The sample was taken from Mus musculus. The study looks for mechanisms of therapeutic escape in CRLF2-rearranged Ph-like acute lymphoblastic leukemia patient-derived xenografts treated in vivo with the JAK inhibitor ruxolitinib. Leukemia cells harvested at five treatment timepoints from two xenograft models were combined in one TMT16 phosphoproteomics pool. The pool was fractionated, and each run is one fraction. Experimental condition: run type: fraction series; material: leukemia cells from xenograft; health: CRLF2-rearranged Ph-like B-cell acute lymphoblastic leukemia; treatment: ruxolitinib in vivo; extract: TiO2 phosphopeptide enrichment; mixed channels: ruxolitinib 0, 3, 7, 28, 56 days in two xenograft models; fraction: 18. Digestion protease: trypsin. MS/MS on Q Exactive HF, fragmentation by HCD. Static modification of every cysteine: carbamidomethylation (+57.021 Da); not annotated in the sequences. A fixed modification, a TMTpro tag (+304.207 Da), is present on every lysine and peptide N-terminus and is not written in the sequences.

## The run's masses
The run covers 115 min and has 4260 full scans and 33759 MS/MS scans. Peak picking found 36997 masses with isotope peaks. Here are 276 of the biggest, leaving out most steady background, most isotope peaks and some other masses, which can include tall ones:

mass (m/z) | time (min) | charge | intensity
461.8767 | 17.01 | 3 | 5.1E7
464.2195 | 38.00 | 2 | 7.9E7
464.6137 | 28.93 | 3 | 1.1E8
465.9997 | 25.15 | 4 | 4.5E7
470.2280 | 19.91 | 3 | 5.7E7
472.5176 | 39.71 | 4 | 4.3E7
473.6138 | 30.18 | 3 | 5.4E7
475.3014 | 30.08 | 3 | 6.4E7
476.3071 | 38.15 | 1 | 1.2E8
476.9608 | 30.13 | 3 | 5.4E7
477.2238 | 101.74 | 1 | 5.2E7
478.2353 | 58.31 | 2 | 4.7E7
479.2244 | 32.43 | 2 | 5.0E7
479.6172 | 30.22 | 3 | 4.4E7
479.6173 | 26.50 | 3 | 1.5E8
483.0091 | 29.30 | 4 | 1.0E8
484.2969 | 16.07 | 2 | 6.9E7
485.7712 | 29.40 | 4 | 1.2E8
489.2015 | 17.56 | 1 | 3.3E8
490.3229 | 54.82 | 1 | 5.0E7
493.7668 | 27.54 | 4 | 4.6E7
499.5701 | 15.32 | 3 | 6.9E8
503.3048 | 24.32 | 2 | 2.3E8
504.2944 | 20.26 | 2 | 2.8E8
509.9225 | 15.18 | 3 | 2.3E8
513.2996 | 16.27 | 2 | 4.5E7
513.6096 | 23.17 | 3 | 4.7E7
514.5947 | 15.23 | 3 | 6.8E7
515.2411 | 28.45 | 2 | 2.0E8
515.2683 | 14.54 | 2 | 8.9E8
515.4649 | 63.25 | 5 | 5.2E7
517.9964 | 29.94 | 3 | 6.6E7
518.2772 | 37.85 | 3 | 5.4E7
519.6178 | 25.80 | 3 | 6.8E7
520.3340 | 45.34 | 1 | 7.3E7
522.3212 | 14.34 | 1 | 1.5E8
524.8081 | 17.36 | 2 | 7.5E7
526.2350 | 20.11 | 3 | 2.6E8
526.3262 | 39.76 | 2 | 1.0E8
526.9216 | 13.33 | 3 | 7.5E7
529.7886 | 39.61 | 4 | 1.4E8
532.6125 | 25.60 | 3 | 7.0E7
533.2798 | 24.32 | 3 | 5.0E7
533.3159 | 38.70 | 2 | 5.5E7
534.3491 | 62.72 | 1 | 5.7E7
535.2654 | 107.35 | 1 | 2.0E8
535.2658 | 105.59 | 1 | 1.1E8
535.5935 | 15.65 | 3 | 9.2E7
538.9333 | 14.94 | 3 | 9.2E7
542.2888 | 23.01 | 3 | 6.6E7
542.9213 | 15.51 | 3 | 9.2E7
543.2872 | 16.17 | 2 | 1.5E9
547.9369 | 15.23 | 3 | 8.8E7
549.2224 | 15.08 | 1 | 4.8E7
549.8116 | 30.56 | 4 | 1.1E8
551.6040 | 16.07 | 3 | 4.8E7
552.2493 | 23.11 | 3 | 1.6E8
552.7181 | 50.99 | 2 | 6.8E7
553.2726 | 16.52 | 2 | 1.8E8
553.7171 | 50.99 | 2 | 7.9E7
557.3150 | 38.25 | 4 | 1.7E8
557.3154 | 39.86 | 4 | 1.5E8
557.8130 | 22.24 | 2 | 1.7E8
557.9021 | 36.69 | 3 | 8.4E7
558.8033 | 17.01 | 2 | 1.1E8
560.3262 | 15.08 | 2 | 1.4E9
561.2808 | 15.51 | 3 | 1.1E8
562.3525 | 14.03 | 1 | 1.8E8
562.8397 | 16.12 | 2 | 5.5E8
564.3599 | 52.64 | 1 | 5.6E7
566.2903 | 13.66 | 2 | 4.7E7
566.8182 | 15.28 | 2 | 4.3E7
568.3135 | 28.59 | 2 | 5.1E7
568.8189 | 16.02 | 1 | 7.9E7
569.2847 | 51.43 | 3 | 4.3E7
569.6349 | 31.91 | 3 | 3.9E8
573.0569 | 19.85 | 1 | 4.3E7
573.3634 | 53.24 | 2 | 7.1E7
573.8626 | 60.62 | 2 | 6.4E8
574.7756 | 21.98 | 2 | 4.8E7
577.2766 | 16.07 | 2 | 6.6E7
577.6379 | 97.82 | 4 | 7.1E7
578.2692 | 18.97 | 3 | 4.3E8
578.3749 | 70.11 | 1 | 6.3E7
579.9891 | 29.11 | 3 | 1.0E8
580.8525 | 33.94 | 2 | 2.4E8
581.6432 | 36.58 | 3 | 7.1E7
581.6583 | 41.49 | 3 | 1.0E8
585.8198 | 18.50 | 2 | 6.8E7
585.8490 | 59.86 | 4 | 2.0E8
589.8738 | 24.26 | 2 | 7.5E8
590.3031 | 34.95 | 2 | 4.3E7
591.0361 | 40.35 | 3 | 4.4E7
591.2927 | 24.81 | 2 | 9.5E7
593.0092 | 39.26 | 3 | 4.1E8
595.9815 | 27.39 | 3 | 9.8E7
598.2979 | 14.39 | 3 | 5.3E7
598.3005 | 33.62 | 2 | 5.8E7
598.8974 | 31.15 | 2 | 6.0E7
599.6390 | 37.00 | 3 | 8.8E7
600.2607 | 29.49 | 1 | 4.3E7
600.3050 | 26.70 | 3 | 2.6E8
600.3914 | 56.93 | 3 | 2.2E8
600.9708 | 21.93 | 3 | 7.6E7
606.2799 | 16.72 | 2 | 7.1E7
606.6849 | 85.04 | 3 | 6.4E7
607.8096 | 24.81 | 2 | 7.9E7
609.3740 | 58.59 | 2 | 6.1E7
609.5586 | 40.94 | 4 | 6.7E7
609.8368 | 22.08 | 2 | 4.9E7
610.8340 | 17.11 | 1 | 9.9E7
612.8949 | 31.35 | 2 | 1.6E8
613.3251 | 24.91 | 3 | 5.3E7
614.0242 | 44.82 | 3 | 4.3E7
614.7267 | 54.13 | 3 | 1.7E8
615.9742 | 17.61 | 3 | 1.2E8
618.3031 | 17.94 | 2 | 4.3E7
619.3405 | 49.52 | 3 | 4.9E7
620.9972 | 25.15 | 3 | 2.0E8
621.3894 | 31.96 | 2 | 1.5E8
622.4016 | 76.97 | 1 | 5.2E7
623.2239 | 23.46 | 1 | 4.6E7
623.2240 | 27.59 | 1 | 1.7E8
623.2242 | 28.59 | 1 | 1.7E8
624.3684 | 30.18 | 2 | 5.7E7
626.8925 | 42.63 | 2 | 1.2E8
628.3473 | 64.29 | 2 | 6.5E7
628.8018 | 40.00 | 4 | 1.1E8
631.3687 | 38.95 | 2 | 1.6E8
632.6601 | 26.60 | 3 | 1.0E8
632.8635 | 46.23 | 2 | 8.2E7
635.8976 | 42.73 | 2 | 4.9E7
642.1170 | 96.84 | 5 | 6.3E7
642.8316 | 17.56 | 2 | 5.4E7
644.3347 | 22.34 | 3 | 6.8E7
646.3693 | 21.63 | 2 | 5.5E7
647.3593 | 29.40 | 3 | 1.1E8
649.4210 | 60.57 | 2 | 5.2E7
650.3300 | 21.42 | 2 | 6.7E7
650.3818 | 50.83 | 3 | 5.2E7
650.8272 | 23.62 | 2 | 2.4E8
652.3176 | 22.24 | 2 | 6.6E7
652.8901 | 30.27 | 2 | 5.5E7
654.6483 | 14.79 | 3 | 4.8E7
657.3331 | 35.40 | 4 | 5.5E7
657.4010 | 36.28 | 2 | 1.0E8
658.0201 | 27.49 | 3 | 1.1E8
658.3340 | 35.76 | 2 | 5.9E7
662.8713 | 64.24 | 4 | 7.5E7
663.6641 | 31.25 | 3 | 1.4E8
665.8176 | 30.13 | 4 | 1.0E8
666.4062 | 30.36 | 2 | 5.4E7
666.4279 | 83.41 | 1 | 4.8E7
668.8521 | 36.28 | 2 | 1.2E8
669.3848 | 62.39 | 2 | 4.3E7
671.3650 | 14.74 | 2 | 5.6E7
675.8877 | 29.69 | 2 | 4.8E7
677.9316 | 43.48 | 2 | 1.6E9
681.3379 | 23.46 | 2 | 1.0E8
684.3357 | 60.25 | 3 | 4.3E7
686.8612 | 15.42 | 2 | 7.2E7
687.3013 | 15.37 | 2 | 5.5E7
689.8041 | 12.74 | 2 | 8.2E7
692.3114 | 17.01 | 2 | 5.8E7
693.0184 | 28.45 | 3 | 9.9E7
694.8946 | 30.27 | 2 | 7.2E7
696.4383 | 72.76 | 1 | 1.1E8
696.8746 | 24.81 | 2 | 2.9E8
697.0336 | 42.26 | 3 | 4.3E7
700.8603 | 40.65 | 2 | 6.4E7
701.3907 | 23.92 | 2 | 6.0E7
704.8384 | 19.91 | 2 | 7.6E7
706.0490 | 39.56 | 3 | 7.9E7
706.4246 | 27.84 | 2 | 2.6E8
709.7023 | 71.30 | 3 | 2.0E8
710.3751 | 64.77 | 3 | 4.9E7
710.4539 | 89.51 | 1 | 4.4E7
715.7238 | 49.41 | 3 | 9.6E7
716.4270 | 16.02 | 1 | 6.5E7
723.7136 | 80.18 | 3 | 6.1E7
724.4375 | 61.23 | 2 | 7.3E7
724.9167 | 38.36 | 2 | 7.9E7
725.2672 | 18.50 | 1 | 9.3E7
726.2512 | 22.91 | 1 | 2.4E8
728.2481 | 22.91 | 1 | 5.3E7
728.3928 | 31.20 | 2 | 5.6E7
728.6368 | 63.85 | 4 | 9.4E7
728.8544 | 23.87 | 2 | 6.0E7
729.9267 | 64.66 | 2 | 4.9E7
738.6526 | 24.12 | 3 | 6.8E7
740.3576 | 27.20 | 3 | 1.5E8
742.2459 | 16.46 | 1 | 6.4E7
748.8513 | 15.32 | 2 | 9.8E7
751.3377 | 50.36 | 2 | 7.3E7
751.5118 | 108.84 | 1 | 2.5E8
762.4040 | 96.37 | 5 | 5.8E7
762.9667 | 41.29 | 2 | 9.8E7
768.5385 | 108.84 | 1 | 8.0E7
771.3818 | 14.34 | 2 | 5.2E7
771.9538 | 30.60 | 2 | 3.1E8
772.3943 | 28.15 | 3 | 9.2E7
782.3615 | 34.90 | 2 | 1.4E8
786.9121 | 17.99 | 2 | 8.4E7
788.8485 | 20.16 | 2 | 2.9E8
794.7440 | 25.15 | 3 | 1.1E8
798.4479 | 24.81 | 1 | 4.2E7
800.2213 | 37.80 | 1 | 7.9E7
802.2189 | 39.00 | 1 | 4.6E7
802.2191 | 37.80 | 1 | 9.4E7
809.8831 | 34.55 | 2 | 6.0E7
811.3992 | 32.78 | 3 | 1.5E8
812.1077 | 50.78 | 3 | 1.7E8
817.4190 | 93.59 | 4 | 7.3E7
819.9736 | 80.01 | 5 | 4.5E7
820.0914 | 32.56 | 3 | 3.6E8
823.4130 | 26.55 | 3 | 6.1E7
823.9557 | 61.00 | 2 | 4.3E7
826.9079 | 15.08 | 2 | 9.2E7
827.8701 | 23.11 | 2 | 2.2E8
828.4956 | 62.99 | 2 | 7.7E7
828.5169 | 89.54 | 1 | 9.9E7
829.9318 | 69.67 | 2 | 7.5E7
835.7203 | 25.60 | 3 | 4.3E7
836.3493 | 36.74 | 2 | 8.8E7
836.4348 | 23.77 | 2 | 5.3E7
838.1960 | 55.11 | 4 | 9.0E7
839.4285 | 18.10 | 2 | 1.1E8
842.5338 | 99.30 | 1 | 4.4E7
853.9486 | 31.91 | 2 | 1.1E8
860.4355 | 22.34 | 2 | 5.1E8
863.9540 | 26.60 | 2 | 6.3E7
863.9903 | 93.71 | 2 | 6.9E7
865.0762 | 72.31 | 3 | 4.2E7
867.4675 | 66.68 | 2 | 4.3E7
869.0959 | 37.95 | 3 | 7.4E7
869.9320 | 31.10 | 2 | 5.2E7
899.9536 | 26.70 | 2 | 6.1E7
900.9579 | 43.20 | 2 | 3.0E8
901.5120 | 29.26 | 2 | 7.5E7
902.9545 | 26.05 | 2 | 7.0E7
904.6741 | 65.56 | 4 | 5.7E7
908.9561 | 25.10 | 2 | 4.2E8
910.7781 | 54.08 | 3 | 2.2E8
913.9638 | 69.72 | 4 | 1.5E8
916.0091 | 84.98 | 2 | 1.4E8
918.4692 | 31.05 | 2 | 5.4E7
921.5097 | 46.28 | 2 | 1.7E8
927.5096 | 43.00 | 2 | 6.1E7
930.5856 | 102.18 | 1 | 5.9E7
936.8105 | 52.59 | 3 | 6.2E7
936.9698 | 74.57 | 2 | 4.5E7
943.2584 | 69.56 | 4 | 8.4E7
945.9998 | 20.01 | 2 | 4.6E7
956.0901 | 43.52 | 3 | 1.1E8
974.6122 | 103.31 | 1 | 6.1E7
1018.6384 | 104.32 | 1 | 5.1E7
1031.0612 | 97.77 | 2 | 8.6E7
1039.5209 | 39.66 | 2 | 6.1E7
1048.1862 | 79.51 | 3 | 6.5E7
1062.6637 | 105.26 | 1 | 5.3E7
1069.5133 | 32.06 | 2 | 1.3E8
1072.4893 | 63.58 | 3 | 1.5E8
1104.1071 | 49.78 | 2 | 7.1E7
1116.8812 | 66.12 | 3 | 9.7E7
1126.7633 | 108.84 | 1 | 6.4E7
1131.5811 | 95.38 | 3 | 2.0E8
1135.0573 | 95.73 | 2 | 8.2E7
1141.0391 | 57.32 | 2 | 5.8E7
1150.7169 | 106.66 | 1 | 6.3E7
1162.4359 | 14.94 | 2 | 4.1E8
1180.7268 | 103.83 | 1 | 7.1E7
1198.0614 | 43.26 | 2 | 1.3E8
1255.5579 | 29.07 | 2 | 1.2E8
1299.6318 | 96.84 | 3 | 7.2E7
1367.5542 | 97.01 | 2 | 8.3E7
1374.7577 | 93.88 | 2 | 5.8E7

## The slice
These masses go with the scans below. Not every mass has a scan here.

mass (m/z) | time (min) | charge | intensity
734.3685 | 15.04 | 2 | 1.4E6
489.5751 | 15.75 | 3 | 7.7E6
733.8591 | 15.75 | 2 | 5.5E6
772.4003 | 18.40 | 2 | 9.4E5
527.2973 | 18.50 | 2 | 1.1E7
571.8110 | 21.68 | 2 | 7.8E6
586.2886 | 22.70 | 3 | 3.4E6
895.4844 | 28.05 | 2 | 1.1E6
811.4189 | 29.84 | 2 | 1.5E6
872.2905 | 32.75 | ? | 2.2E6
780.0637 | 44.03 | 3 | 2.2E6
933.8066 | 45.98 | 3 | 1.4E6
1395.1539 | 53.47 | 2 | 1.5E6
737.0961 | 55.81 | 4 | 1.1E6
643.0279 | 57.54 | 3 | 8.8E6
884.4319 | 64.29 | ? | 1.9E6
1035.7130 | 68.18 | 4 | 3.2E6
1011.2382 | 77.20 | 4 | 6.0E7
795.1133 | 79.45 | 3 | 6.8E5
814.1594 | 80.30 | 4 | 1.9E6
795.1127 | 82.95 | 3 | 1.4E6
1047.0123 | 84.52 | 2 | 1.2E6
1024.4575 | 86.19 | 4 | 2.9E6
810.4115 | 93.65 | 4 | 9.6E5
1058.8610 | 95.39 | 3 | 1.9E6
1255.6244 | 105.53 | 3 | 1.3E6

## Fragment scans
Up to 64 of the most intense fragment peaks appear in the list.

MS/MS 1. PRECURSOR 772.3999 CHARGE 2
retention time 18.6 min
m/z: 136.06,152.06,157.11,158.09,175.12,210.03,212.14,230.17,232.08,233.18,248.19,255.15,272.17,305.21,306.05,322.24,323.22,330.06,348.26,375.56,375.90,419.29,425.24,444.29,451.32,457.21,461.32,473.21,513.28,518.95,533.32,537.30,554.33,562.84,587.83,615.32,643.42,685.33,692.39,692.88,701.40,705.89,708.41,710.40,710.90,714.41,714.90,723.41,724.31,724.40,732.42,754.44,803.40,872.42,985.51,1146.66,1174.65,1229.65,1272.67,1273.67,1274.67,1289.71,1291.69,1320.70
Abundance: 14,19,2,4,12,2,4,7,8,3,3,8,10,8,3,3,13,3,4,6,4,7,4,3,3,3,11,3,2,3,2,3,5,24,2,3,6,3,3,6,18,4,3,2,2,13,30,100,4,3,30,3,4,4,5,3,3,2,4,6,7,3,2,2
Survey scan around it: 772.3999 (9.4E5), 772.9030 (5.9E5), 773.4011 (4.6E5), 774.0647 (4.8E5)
Peak identities: y1 = 175.12, y2 = 272.17, y6 = 615.32, y8 = 803.40, b1 = 461.32, y1-H2O = 157.11, y1-NH3 = 158.09, y2-NH3 = 255.15, y9-H3PO4 = 872.42, y10-H3PO4 = 985.51, b3-H3PO4 = 643.42, b8-H3PO4++ = 537.30, b9-H3PO4 = 1174.65, b9-H3PO4++ = 587.83, prec-H3PO4++ = 723.41, tag ion = 305.21
Likeliest peptide: RLS[+79.9663]STGGQTPR
P(correct): 0.98

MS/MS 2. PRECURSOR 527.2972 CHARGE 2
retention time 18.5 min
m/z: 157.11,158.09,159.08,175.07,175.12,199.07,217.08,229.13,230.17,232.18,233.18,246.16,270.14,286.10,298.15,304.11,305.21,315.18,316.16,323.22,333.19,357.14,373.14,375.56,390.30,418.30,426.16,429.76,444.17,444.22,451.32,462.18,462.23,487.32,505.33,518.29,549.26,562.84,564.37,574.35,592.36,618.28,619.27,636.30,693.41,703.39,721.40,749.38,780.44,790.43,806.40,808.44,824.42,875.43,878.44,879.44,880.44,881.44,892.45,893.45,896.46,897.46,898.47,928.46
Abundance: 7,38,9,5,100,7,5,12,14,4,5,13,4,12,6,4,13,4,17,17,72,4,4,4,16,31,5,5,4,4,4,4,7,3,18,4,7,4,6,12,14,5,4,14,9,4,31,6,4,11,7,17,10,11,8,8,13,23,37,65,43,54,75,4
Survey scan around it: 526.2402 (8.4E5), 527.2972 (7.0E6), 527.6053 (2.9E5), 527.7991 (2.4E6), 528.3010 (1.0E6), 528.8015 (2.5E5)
Peak identities: y1 = 175.12, y2 = 246.16, y3 = 333.19, y4 = 462.23, y5 = 549.26, y6 = 636.30, b1 = 418.30, b2 = 505.33, b3 = 592.36, b4 = 721.40, b5 = 808.44, y1-H2O = 157.11, y1-NH3 = 158.09, y2-NH3 = 229.13, y3-H2O = 315.18, y3-NH3 = 316.16, y4-H2O = 444.22, y6-H2O = 618.28, y6-NH3 = 619.27, b2-H2O = 487.32, b3-H2O = 574.35, b4-H2O = 703.39, b5-H2O = 790.43, a1 = 390.30, a3 = 564.37, a4 = 693.41, a5 = 780.44, prec-H2O++ = 518.29, internal-SA = 159.08, internal-SS = 175.07, internal-SE-H2O = 199.07, internal-SE = 217.08, internal-SSE-H2O = 286.10, internal-SSE = 304.11, tag ion = 305.21
Likeliest peptide: ISSESAR
P(correct): 0.50
Also possible: LSSESAR (prob. 0.50)
These differ only by I and L, which have the same mass.

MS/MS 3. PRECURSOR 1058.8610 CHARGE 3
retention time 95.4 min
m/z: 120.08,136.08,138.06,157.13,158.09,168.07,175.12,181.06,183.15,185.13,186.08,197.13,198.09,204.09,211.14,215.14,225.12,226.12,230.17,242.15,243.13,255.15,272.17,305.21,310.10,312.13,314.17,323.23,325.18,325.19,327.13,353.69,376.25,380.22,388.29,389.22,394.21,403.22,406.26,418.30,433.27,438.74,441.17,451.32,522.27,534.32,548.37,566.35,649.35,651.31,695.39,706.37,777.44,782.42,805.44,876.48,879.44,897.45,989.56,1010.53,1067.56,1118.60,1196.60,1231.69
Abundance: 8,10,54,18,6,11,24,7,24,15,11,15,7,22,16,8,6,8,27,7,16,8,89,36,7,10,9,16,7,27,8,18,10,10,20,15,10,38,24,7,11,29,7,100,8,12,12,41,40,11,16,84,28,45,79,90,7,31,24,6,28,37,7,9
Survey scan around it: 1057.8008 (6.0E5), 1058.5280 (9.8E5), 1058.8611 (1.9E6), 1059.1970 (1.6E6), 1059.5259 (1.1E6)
Peak identities: y1 = 451.32, y2 = 566.35, y3 = 695.39, y4 = 782.42, y5 = 897.45, y6 = 1010.53, y7 = 1067.56, y8 = 1196.60, b1 = 406.26, b2 = 534.32, b3 = 649.35, b4 = 706.37, b5 = 805.44, b6 = 876.48, b7 = 989.56, b8 = 1118.60, b9 = 1231.69, y5-H2O = 879.44, a5 = 777.44, internal-AL-CO = 157.13, internal-PL-CO = 183.15, internal-AL = 185.13, internal-PL = 211.14, internal-LE-CO = 215.14, internal-LE-H2O = 225.12, internal-QP = 226.12, internal-IQ = 242.15, internal-LE = 243.13, internal-ALE = 314.17, internal-PLN = 325.19, tag ion = 305.21
Likeliest peptide: TQDGVALEIQPLNS[+79.9663]QEGLDSEDK
P(correct): 0.99

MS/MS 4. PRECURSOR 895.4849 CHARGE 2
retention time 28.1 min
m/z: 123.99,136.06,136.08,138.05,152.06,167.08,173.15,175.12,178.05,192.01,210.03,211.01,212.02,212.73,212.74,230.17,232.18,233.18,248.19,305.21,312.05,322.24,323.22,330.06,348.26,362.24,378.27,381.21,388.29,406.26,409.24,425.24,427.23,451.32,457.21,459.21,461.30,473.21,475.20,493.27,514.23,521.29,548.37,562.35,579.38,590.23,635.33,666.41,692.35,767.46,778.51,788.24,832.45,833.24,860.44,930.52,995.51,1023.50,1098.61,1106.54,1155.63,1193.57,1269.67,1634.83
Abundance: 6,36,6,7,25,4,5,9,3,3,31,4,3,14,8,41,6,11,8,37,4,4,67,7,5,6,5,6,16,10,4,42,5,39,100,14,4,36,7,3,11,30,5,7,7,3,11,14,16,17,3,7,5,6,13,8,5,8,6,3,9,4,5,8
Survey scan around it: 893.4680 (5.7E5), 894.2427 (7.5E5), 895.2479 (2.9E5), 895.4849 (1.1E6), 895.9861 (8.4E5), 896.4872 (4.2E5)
Peak identities: y1 = 451.32, y2 = 579.38, y3 = 666.41, y4 = 767.46, y5 = 930.52, y7 = 1098.61, y8 = 1155.63, y9 = 1269.67, b1 = 406.26, b2 = 521.29, b3 = 635.33, b4 = 692.35, b6 = 860.44, b7 = 1023.50, y2-NH3 = 562.35, b8-H2O = 1106.54, b9-H2O = 1193.57, a1 = 378.27, a6 = 832.45, a7 = 995.51, imm(Y) = 136.08, tag ion = 305.21
Likeliest peptide: TDNGPAYTSQK
P(correct): 0.99

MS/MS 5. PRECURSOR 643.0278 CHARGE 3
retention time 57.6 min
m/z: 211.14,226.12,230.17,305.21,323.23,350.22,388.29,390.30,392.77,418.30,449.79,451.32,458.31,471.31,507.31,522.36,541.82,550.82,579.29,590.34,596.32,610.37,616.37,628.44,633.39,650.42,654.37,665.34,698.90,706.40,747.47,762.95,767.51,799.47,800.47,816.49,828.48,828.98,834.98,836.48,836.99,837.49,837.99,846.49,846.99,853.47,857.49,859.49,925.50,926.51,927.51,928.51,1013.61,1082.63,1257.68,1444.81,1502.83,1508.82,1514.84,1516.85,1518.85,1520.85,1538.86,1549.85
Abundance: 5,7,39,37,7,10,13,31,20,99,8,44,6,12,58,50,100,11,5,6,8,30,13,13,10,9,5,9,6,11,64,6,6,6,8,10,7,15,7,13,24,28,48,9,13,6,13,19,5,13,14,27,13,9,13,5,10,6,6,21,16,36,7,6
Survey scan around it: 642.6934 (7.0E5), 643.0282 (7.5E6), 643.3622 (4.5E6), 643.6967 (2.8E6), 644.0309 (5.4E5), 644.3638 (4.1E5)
Peak identities: y1 = 451.32, y2 = 522.36, y3 = 650.42, y4 = 747.47, b1 = 418.30, b3 = 628.44, b4++ = 392.77, b5++ = 449.79, b6 = 1013.61, b6++ = 507.31, y3-NH3 = 633.39, y5-H3PO4 = 816.49, y10-H3PO4++ = 706.40, b4-NH3 = 767.51, b7-H3PO4 = 1082.63, b7-H3PO4++ = 541.82, b8-H3PO4++ = 590.34, b9-H3PO4++ = 654.37, a1 = 390.30, prec-H3PO4+++ = 610.37, internal-PL = 211.14, internal-PQ = 226.12, internal-PLRND = 596.32, tag ion = 305.21
Likeliest peptide: LPLRNDS[+79.9663]PQAK
P(correct): 0.99

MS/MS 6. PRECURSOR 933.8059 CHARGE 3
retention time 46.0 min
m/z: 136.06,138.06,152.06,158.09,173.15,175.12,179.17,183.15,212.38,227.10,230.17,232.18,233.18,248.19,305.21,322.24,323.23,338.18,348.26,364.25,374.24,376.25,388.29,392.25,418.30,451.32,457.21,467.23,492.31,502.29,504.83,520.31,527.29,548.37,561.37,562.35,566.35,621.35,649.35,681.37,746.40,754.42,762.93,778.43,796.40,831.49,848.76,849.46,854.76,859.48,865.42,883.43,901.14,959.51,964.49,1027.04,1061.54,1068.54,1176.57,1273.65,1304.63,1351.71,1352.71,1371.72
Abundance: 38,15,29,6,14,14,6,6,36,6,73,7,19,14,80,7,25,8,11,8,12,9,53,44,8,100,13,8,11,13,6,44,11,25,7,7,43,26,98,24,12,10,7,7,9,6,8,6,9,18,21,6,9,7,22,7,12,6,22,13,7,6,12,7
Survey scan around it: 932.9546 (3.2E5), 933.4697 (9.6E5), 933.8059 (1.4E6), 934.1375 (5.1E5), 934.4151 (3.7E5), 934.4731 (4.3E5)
Peak identities: y1 = 451.32, y2 = 566.35, y3 = 681.37, y4 = 796.40, b1 = 392.25, b2 = 520.31, b3 = 649.35, b4 = 746.40, b5 = 859.48, y5-H3PO4 = 865.42, y6-H3PO4 = 964.49, y8-H3PO4++ = 762.93, b2-H2O = 502.29, a1 = 364.25, a2 = 492.31, a3 = 621.35, a5 = 831.49, internal-EP = 227.10, internal-QK = 561.37, tag ion = 305.21
Likeliest peptide: SQEPISNDQKVS[+79.9663]DDDK picked at isotope +2
P(correct): 0.70
Also possible: SQEPIS[+79.9663]N[+0.9840]DQKVSDDDK picked at isotope +1 (prob. 0.10); SQEPIS[+79.9663]NDQ[+0.9840]KVSDDDK picked at isotope +1 (prob. 0.05)

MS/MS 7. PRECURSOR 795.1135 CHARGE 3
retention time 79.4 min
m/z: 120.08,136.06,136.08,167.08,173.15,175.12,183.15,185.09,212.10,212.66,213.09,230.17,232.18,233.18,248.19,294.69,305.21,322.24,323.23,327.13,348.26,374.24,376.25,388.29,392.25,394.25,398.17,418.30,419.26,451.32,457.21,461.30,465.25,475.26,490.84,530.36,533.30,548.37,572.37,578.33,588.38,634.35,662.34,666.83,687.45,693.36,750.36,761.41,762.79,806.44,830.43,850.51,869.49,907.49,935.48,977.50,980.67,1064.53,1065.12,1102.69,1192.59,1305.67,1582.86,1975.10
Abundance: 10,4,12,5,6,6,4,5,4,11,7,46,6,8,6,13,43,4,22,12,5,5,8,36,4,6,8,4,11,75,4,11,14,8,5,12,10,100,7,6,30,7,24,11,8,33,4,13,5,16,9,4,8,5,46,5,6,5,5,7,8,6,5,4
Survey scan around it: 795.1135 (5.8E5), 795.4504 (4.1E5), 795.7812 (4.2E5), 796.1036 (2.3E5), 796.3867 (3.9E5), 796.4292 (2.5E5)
Peak identities: y1 = 451.32, y2 = 548.37, y3 = 980.67, y3++ = 490.84, b1 = 419.26, b2 = 533.30, b3 = 662.34, b4 = 761.41, y2-H2O = 530.36, b5-H3PO4 = 830.43, b6-H3PO4 = 977.50, b7-H3PO4 = 1064.53, b8-H3PO4 = 1192.59, b9-H3PO4 = 1305.67, b10-H3PO4++ = 869.49, a3 = 634.35, imm(F) = 120.08, tag ion = 305.21
Likeliest peptide: NNEVS[+79.9663]FSQIKPK
P(correct): 0.75
Also possible: NNEVSFS[+79.9663]QIKPK (prob. 0.25)
Same sequence; the site is what is uncertain.
Probable co-eluting peptide: CIDLEPDNATTYVHK/3 at m/z 795.42, with b2 = 578.33, y2 = 588.38, y3 = 687.45, b3 = 693.36, b4 = 806.44, y4 = 850.51, b5 = 935.48

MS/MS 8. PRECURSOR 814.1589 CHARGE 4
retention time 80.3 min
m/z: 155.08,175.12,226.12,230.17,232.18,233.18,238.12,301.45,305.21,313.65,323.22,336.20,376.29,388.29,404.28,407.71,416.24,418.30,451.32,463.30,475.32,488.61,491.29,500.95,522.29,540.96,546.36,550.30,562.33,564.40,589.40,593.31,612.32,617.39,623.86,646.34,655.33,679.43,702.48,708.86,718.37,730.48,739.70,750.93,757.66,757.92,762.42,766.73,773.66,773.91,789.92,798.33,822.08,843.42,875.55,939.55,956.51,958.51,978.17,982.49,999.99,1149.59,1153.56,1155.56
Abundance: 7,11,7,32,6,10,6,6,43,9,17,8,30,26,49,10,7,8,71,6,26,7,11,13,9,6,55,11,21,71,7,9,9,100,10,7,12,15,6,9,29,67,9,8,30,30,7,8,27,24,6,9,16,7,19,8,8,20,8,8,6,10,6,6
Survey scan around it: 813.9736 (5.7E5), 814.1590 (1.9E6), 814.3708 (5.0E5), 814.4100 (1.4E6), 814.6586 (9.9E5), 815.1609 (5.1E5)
Peak identities: y1 = 451.32, y2 = 564.40, y3 = 679.43, y5 = 939.55, b1 = 404.28, b2 = 475.32, b3 = 546.36, b4 = 617.39, b5 = 730.48, y5-CH4SO = 875.55, a1 = 376.29, a4 = 589.40, a5 = 702.48, internal-PG = 155.08, tag ion = 305.21
Likeliest peptide: VAAALPGM[+15.9949]ES[+79.9663]TQDRSREDM[+15.9949]IDIK
P(correct): 0.40
Also possible: VAAALPGM[+15.9949]ESTQDRS[+79.9663]REDM[+15.9949]IDIK (prob. 0.30); VAAALPGM[+15.9949]EST[+79.9663]QDRSREDM[+15.9949]IDIK (prob. 0.20)
Same sequence; the site is what is uncertain.

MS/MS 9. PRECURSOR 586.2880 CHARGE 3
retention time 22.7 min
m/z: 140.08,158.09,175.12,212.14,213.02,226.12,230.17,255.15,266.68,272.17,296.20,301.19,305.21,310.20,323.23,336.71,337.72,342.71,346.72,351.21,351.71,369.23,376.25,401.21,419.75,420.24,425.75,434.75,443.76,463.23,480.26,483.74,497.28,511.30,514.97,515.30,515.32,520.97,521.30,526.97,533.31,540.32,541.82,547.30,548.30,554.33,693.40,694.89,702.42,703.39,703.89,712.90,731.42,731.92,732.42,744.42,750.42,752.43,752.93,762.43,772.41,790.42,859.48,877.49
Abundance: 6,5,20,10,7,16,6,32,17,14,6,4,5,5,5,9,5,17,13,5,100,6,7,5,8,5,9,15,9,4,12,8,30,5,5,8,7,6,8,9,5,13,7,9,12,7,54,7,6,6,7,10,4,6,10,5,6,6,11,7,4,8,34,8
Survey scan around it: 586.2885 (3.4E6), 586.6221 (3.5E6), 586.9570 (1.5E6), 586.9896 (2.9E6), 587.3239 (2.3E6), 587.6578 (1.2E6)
Peak identities: y1 = 175.12, y2 = 272.17, y4 = 497.28, y6 = 693.40, b1 = 376.25, b2++ = 266.68, b3++ = 310.20, y1-NH3 = 158.09, y2-NH3 = 255.15, y4-NH3 = 480.26, y7-H3PO4 = 762.43, y8-H3PO4 = 859.48, b2-NH3 = 515.32, b3-H2O++ = 301.19, b4-H3PO4 = 702.42, b4-H3PO4++ = 351.71, b6-H3PO4++ = 483.74, internal-PQ = 226.12, tag ion = 305.21
Likeliest peptide: ARST[+79.9663]PS[+79.9663]PVPQPR
P(correct): 0.80
Also possible: ARS[+79.9663]TPS[+79.9663]PVPQPR (prob. 0.15)
Same sequence; the site is what is uncertain.

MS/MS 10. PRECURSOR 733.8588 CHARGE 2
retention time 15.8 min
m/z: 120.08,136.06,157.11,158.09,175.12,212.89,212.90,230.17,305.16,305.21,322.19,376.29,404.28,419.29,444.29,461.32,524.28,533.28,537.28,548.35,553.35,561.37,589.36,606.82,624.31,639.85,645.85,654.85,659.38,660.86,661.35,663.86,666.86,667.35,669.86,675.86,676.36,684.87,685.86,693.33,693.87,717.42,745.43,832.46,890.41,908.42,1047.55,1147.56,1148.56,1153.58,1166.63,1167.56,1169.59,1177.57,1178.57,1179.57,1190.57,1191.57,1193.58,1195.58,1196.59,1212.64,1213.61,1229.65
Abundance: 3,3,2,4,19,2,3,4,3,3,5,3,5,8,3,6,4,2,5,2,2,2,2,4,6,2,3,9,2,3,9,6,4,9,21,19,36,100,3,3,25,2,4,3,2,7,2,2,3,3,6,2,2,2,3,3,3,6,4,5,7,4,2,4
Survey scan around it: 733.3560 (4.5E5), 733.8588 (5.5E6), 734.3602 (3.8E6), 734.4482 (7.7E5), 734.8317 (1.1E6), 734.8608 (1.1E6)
Peak identities: y1 = 175.12, y2 = 322.19, y4 = 537.28, y5 = 624.31, b1 = 461.32, b2 = 548.35, y1-H2O = 157.11, y1-NH3 = 158.09, y2-NH3 = 305.16, y6-H3PO4 = 693.33, y8-H3PO4 = 908.42, b3-NH3 = 659.38, b4-H3PO4 = 745.43, b5-H3PO4 = 832.46, b7-H3PO4 = 1047.55, b7-H3PO4++ = 524.28, prec-H3PO4++ = 684.87, imm(F) = 120.08, tag ion = 305.21
Likeliest peptide: RSQS[+79.9663]SSQFR
P(correct): 0.95

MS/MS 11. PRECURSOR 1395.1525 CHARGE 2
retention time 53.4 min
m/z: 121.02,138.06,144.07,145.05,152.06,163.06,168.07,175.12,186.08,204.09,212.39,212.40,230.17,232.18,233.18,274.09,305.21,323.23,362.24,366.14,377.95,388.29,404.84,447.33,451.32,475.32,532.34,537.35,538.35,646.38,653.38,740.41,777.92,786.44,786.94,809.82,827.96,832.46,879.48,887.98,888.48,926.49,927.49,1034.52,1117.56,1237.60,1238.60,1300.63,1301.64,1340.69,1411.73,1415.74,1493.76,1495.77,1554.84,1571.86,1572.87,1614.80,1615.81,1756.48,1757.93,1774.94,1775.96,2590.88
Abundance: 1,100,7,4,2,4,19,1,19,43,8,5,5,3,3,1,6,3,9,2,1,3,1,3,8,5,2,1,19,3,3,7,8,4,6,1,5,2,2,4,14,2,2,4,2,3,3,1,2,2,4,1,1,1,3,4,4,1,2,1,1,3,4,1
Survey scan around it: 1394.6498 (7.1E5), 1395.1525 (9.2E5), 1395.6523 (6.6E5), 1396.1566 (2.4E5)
Peak identities: y1 = 451.32, y2 = 538.35, y3 = 653.38, y4 = 740.41, y5 = 926.49, b1 = 362.24, b2 = 475.32, b3 = 532.34, b4 = 646.38, b5 = 832.46, b7 = 1034.52, a2 = 447.33, HexNAc fragment = 138.06, HexNAc fragment = 144.07, HexNAc-2H2O = 168.07, HexNAc-H2O = 186.08, HexNAc = 204.09, HexHexNAc = 366.14, Y0++ = 786.44, Y1++ = 887.98, Y0 = 1571.86, Y1 = 1774.94, tag ion = 305.21, Y0++ M+1 = 786.94, Y1++ M+1 = 888.48, y5 M+1 = 927.49, Y0 M+1 = 1572.87, Y1 M+1 = 1775.96
Likeliest peptide: GIGN[+1216.4229]WSDSK picked at isotope +1
P(correct): 0.90

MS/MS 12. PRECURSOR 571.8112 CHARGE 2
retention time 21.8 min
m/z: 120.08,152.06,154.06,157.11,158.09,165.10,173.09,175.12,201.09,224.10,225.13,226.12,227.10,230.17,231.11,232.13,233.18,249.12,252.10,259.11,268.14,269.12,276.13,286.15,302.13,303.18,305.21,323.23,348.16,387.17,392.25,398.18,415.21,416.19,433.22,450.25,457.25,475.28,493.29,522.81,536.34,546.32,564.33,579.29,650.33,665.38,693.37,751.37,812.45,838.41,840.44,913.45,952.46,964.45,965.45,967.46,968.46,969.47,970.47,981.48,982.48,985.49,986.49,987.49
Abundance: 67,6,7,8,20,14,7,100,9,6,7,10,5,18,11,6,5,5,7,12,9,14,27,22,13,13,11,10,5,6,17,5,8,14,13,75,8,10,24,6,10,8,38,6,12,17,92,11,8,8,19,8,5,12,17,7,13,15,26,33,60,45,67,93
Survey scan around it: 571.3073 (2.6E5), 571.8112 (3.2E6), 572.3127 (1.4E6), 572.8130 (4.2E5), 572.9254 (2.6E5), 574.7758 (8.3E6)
Peak identities: y1 = 175.12, y2 = 303.18, y3 = 450.25, y4 = 579.29, y5 = 650.33, y6 = 751.37, b1 = 392.25, b2 = 493.29, b3 = 564.33, b4 = 693.37, b5 = 840.44, y1-H2O = 157.11, y1-NH3 = 158.09, y2-NH3 = 286.15, y3-NH3 = 433.22, b2-H2O = 475.28, b3-H2O = 546.32, a3 = 536.34, a4 = 665.38, a5 = 812.45, internal-TA = 173.09, internal-AE = 201.09, internal-FQ = 276.13, internal-TAE = 302.13, internal-AEF = 348.16, imm(F) = 120.08, tag ion = 305.21
Likeliest peptide: STAEFQR
P(correct): 0.99

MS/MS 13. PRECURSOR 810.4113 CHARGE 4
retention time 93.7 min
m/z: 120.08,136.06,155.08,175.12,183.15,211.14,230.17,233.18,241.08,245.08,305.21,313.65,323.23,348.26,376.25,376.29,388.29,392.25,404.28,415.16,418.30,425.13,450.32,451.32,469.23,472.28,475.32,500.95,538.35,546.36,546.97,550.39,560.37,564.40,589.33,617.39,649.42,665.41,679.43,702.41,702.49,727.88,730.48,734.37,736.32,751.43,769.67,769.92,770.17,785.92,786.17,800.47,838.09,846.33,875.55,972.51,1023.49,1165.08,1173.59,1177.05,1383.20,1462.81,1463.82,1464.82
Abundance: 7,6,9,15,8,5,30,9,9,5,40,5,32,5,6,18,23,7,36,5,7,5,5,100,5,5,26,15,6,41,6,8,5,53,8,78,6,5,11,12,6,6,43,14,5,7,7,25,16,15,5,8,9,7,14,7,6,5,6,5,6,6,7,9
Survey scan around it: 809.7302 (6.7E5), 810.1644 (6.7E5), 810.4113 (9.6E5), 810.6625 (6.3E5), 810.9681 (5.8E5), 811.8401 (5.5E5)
Peak identities: y1 = 451.32, y2 = 564.40, y3 = 679.43, b1 = 404.28, b2 = 475.32, b3 = 546.36, b4 = 617.39, b5 = 730.48, a1 = 376.29, a5 = 702.49, internal-ED = 245.08, tag ion = 305.21
Likeliest peptide: VAAALP[+15.9949]GMES[+79.9663]TQDRSREDMIDIK picked at isotope +1
P(correct): 0.30
Also possible: VAAALPGMES[+79.9663]TQDRSREDM[+15.9949]IDIK picked at isotope +1 (prob. 0.20); VAAALPGM[+15.9949]ES[+79.9663]TQDRSREDMIDIK picked at isotope +1 (prob. 0.15); VAAALPGMESTQDRS[+79.9663]REDM[+15.9949]IDIK picked at isotope +1 (prob. 0.15)
Same sequence; the site is what is uncertain.

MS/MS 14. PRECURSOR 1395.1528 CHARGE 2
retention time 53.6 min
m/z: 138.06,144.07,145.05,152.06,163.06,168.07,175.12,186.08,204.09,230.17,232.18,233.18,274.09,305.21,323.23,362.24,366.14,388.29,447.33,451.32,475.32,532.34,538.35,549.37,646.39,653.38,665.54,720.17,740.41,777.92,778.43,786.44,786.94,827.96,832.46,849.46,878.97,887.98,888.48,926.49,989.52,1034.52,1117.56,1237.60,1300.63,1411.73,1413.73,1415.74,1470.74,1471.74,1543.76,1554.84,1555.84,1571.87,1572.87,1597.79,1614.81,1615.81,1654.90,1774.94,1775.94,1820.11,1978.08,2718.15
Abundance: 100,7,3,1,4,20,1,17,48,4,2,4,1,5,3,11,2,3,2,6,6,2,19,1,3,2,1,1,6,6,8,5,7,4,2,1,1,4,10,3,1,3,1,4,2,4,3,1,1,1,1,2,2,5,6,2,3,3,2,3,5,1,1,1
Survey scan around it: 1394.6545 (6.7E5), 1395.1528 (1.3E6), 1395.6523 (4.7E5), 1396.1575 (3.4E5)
Peak identities: y1 = 451.32, y2 = 538.35, y3 = 653.38, y4 = 740.41, y5 = 926.49, b1 = 362.24, b2 = 475.32, b3 = 532.34, b4 = 646.39, b5 = 832.46, b7 = 1034.52, a2 = 447.33, HexNAc fragment = 138.06, HexNAc fragment = 144.07, HexNAc-2H2O = 168.07, HexNAc-H2O = 186.08, HexNAc = 204.09, HexHexNAc = 366.14, Y0++ = 786.44, Y1++ = 887.98, Y2++ = 989.52, Y0 = 1571.87, Y1 = 1774.94, tag ion = 305.21, Y0++ M+1 = 786.94, Y1++ M+1 = 888.48, Y0 M+1 = 1572.87, Y1 M+1 = 1775.94
Likeliest peptide: GIGN[+1216.4229]WSDSK picked at isotope +1
P(correct): 0.90

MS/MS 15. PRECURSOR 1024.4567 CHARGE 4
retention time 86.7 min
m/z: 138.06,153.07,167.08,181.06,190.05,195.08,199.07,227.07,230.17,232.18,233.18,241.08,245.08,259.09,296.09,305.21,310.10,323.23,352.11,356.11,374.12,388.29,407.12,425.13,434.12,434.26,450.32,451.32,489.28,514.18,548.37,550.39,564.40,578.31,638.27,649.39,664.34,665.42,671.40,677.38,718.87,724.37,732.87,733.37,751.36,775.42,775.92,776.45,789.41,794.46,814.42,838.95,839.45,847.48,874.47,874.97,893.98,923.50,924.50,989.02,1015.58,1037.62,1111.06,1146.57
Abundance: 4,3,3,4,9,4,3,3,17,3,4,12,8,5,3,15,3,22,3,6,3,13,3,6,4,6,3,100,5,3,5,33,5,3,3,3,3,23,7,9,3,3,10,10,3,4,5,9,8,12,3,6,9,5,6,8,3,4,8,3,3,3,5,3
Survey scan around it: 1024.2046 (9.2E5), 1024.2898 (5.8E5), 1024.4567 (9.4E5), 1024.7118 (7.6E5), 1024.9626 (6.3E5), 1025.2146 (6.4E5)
Peak identities: none
Likeliest peptide: no peptide assigned

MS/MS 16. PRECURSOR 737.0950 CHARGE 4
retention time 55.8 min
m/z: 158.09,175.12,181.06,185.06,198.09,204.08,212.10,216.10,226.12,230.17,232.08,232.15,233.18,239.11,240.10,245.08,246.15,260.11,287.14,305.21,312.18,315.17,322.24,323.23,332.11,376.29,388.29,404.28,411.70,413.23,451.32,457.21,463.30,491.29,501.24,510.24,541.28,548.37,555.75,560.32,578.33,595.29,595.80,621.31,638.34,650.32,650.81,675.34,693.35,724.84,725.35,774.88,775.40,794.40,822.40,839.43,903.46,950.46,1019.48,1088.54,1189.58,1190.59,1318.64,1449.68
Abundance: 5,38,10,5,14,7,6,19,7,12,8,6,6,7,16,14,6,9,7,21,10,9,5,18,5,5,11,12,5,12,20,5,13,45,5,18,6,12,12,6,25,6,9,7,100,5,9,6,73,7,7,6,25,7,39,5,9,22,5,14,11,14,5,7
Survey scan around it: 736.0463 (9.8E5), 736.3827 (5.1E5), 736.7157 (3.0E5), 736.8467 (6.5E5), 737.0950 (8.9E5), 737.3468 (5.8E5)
Peak identities: y1 = 175.12, y2 = 312.18, y3 = 413.23, y4 = 541.28, y5 = 638.34, y6 = 775.40, y7 = 903.46, y9 = 1088.54, y10 = 1189.58, y10++ = 595.29, y12++ = 724.84, b1 = 491.29, b2 = 578.33, b3 = 693.35, b4 = 822.40, b5 = 950.46, y1-NH3 = 158.09, y5-NH3 = 621.31, y11-H2O++ = 650.32, y11-NH3++ = 650.81, b2-H2O = 560.32, b3-H2O = 675.34, a1 = 463.30, a4 = 794.40, internal-SQ-H2O = 198.09, internal-CA-CO = 204.08, internal-SQ = 216.10, internal-PQ = 226.12, internal-CA = 232.08, internal-TH = 239.11, internal-DE = 245.08, internal-MQ = 260.11, internal-ASQ = 287.14, internal-SQV = 315.17, internal-SDE = 332.11, tag ion = 305.21, y10++ M+1 = 595.80, y12++ M+1 = 725.35, y10 M+1 = 1190.59
Likeliest peptide: WSDEQCASQVMQTGQQHPQTHR picked at isotope +2
P(correct): 0.75
Also possible: WSDEQCASQVMQ[+0.9840]TGQQHPQTHR picked at isotope +1 (prob. 0.20)
A deamidated peptide is hard to tell from a heavier isotope of the unmodified one.

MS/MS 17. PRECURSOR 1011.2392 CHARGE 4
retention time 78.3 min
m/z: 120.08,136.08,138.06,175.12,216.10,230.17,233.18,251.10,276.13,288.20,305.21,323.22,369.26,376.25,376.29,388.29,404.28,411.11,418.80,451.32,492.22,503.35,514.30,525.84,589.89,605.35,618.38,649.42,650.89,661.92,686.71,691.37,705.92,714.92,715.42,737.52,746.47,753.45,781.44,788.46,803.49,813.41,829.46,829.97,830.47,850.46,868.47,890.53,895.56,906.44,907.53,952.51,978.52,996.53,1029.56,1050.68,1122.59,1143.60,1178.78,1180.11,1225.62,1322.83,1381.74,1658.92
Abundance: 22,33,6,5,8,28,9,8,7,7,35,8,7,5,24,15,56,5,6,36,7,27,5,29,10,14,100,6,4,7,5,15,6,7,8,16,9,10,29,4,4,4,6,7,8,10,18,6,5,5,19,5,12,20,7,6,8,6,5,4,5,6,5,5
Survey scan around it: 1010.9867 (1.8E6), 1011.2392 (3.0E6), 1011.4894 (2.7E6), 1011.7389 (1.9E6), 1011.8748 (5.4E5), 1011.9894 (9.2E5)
Peak identities: none
Likeliest peptide: unidentified

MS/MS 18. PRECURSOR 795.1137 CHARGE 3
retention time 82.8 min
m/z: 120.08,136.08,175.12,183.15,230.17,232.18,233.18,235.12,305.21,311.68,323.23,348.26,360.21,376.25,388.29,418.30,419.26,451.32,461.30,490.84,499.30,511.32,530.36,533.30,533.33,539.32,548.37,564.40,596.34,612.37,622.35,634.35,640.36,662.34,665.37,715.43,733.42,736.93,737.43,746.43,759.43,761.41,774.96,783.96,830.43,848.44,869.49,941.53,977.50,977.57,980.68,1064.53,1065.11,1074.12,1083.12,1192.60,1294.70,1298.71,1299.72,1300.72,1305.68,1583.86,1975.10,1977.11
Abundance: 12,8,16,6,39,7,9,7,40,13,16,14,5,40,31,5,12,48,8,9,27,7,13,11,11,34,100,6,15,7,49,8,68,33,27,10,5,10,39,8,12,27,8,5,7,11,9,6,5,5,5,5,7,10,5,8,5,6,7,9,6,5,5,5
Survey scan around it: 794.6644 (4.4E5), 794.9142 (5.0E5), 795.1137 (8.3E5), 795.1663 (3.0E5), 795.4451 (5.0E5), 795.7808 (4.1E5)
Peak identities: y1 = 451.32, y2 = 548.37, y3 = 980.68, y3++ = 490.84, b1 = 419.26, b2 = 533.30, b3 = 662.34, b4 = 761.41, b5 = 848.44, y2-H2O = 530.36, b5-H2O = 830.43, b6-H2O = 977.50, b7-H3PO4 = 1064.53, b8-H3PO4 = 1192.60, b9-H3PO4 = 1305.68, b10-H3PO4++ = 869.49, a3 = 634.35, a4 = 733.42, imm(F) = 120.08, tag ion = 305.21
Likeliest peptide: NNEVSFS[+79.9663]QIKPK
P(correct): 0.85
Also possible: NNEVS[+79.9663]FSQIKPK (prob. 0.10)
Same sequence; the site is what is uncertain.

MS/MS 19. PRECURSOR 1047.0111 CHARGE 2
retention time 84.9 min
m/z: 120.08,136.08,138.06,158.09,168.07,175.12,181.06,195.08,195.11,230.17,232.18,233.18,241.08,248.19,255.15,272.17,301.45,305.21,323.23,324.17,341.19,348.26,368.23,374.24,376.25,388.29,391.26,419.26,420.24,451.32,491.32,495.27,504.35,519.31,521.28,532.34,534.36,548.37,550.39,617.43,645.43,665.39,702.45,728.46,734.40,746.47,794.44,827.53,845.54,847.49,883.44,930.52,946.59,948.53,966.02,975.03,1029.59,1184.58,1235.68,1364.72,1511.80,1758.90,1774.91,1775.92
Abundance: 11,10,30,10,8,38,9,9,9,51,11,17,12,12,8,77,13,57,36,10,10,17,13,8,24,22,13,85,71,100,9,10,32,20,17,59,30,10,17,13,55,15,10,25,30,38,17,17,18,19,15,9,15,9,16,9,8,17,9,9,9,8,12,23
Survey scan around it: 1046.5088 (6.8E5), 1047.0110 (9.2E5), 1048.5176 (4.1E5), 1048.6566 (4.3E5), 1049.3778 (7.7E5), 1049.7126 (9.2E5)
Peak identities: y1 = 175.12, y2 = 272.17, b1 = 420.24, b2 = 519.31, b4 = 734.40, b5 = 847.49, b6 = 948.53, y1-NH3 = 158.09, y2-NH3 = 255.15, y3-H3PO4 = 341.19, b6-H2O = 930.52, b7-H2O = 1029.59, a2 = 491.32, imm(F) = 120.08, tag ion = 305.21
Likeliest peptide: DVTNLTVGGFTPM[+15.9949]S[+79.9663]PR picked at isotope +1
P(correct): 0.90
Also possible: DVTNLTVGGFT[+79.9663]PM[+15.9949]SPR picked at isotope +1 (prob. 0.05)
Same sequence; the site is what is uncertain.

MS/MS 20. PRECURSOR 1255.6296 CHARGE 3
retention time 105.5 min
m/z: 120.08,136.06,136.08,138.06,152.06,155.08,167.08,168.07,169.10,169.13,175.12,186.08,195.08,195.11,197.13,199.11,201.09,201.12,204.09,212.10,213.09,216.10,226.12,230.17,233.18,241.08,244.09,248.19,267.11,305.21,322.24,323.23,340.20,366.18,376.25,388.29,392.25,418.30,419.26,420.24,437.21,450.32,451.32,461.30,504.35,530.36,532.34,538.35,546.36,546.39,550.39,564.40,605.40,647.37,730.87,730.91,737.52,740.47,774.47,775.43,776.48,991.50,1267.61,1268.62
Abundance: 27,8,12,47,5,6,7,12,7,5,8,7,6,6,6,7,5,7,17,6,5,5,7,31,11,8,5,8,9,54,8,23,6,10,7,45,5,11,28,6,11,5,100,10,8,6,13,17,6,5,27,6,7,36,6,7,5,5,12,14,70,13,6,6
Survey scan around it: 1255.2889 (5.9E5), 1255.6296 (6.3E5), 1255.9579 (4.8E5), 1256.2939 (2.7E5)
Peak identities: y1 = 451.32, y2 = 550.39, y4 = 776.48, b1 = 419.26, b2 = 532.34, b3 = 647.37, b4 = 775.43, b6 = 991.50, b8 = 1267.61, a2 = 504.35, imm(F) = 120.08, tag ion = 305.21, b8 M+1 = 1268.62
Likeliest peptide: NIDQSEFEGFS[+79.9663]FVNS[+79.9663]EFLKPEVK picked at isotope +2
P(correct): 0.85

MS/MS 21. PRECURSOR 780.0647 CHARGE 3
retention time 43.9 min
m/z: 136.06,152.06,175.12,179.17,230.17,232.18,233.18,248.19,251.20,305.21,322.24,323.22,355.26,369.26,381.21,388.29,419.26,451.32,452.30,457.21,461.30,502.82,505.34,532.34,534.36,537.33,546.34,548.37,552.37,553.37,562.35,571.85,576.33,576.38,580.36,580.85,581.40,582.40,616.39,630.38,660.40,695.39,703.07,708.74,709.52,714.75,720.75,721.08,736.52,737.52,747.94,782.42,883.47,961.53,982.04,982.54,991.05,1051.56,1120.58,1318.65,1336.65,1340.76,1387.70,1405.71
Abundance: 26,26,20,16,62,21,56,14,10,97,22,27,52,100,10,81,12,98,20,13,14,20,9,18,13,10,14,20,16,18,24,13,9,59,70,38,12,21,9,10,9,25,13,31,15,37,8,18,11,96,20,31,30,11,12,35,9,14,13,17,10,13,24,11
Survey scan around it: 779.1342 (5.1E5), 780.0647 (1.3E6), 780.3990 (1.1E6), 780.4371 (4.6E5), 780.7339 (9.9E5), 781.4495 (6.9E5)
Peak identities: y1 = 451.32, y2 = 580.36, y3 = 695.39, y4 = 782.42, y5 = 883.47, y6 = 982.54, b1 = 737.52, b1++ = 369.26, y2-H2O = 562.35, y7-H3PO4 = 1051.56, b3-H3PO4++ = 452.30, b4-H3PO4++ = 502.82, b5-H3PO4++ = 546.34, a1 = 709.52, tag ion = 305.21
Likeliest peptide: KPS[+79.9663]TSS[+79.9663]VTSDEK
P(correct): 0.60
Also possible: KPST[+79.9663]SS[+79.9663]VTSDEK (prob. 0.35)
Same sequence; the site is what is uncertain.

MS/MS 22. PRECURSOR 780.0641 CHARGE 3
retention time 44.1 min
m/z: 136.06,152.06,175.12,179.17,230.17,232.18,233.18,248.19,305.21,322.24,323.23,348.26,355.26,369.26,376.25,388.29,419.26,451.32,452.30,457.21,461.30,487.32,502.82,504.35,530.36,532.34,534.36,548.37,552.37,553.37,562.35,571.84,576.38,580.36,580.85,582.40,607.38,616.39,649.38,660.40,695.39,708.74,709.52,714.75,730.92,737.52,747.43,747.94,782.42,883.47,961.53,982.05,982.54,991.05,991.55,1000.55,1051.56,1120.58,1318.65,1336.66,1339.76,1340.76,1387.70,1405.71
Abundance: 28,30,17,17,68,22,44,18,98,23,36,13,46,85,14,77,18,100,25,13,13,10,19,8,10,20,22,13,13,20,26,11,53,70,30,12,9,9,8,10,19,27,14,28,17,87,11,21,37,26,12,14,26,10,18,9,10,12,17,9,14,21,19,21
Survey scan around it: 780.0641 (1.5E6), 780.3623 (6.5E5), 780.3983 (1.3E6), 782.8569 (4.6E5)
Peak identities: y1 = 451.32, y2 = 580.36, y3 = 695.39, y4 = 782.42, y5 = 883.47, y6 = 982.54, b1 = 737.52, b1++ = 369.26, y2-H2O = 562.35, y7-H3PO4 = 1051.56, b3-H3PO4++ = 452.30, b4-H3PO4++ = 502.82, a1 = 709.52, tag ion = 305.21
Likeliest peptide: KPS[+79.9663]TSS[+79.9663]VTSDEK
P(correct): 0.55
Also possible: KPST[+79.9663]SS[+79.9663]VTSDEK (prob. 0.20); KPS[+79.9663]TS[+79.9663]SVTSDEK (prob. 0.15)
Same sequence; the site is what is uncertain.

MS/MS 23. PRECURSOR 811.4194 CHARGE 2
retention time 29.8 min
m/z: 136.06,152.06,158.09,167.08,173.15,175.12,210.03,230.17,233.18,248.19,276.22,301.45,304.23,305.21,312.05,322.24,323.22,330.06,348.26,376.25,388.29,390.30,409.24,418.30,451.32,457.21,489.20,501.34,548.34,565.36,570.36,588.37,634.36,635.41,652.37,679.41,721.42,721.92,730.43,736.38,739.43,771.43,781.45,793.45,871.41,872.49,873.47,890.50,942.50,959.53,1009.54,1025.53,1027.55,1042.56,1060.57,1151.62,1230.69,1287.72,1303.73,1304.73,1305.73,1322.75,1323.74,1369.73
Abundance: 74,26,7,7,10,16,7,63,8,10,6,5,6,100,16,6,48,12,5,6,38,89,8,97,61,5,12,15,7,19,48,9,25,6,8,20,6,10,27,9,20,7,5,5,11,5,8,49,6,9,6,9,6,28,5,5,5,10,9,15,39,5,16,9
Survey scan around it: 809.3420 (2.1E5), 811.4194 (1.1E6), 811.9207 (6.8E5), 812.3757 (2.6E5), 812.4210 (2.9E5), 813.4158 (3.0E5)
Peak identities: y1 = 451.32, y2 = 565.36, y3 = 679.41, y4 = 793.45, y5 = 890.50, b1 = 418.30, y2-NH3 = 548.34, y5-NH3 = 873.47, y6-H3PO4 = 959.53, b2-CH4SO = 501.34, b3-H3PO4 = 634.36, a1 = 390.30, tag ion = 305.21
Likeliest peptide: IM[+15.9949]S[+79.9663]PNNNK
P(correct): 0.99

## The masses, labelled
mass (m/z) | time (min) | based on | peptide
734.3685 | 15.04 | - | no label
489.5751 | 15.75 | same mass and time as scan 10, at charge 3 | RSQS[+79.9663]SSQFR
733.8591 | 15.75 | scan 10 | RSQS[+79.9663]SSQFR
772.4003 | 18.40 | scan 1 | RLS[+79.9663]STGGQTPR
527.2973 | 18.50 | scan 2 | ISSESAR (I or L uncertain)
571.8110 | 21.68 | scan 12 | STAEFQR
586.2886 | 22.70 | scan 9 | ARST[+79.9663]PS[+79.9663]PVPQPR (site uncertain)
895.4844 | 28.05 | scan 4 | TDNGPAYTSQK
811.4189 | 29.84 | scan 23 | IM[+15.9949]S[+79.9663]PNNNK
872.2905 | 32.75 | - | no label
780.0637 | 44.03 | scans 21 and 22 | KPS[+79.9663]TSS[+79.9663]VTSDEK (site uncertain)
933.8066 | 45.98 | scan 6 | SQEPISNDQKVS[+79.9663]DDDK picked at isotope +2 (modification uncertain)
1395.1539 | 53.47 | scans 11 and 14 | GIGN[+1216.4229]WSDSK picked at isotope +1
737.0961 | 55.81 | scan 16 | WSDEQCASQVMQTGQQHPQTHR picked at isotope +2 (uncertain)
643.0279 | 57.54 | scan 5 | LPLRNDS[+79.9663]PQAK
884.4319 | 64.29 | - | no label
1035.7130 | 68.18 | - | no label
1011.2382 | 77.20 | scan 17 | no label
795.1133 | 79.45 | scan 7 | NNEVS[+79.9663]FSQIKPK (site uncertain)
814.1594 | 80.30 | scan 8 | VAAALPGM[+15.9949]ES[+79.9663]TQDRSREDM[+15.9949]IDIK (site uncertain)
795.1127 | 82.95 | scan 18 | NNEVSFS[+79.9663]QIKPK (site uncertain)
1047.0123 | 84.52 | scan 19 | DVTNLTVGGFTPM[+15.9949]S[+79.9663]PR picked at isotope +1 (site uncertain)
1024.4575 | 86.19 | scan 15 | no label
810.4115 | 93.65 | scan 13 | VAAALP[+15.9949]GMES[+79.9663]TQDRSREDMIDIK picked at isotope +1 (only a guess)
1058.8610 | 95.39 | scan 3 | TQDGVALEIQPLNS[+79.9663]QEGLDSEDK
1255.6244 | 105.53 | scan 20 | NIDQSEFEGFS[+79.9663]FVNS[+79.9663]EFLKPEVK picked at isotope +2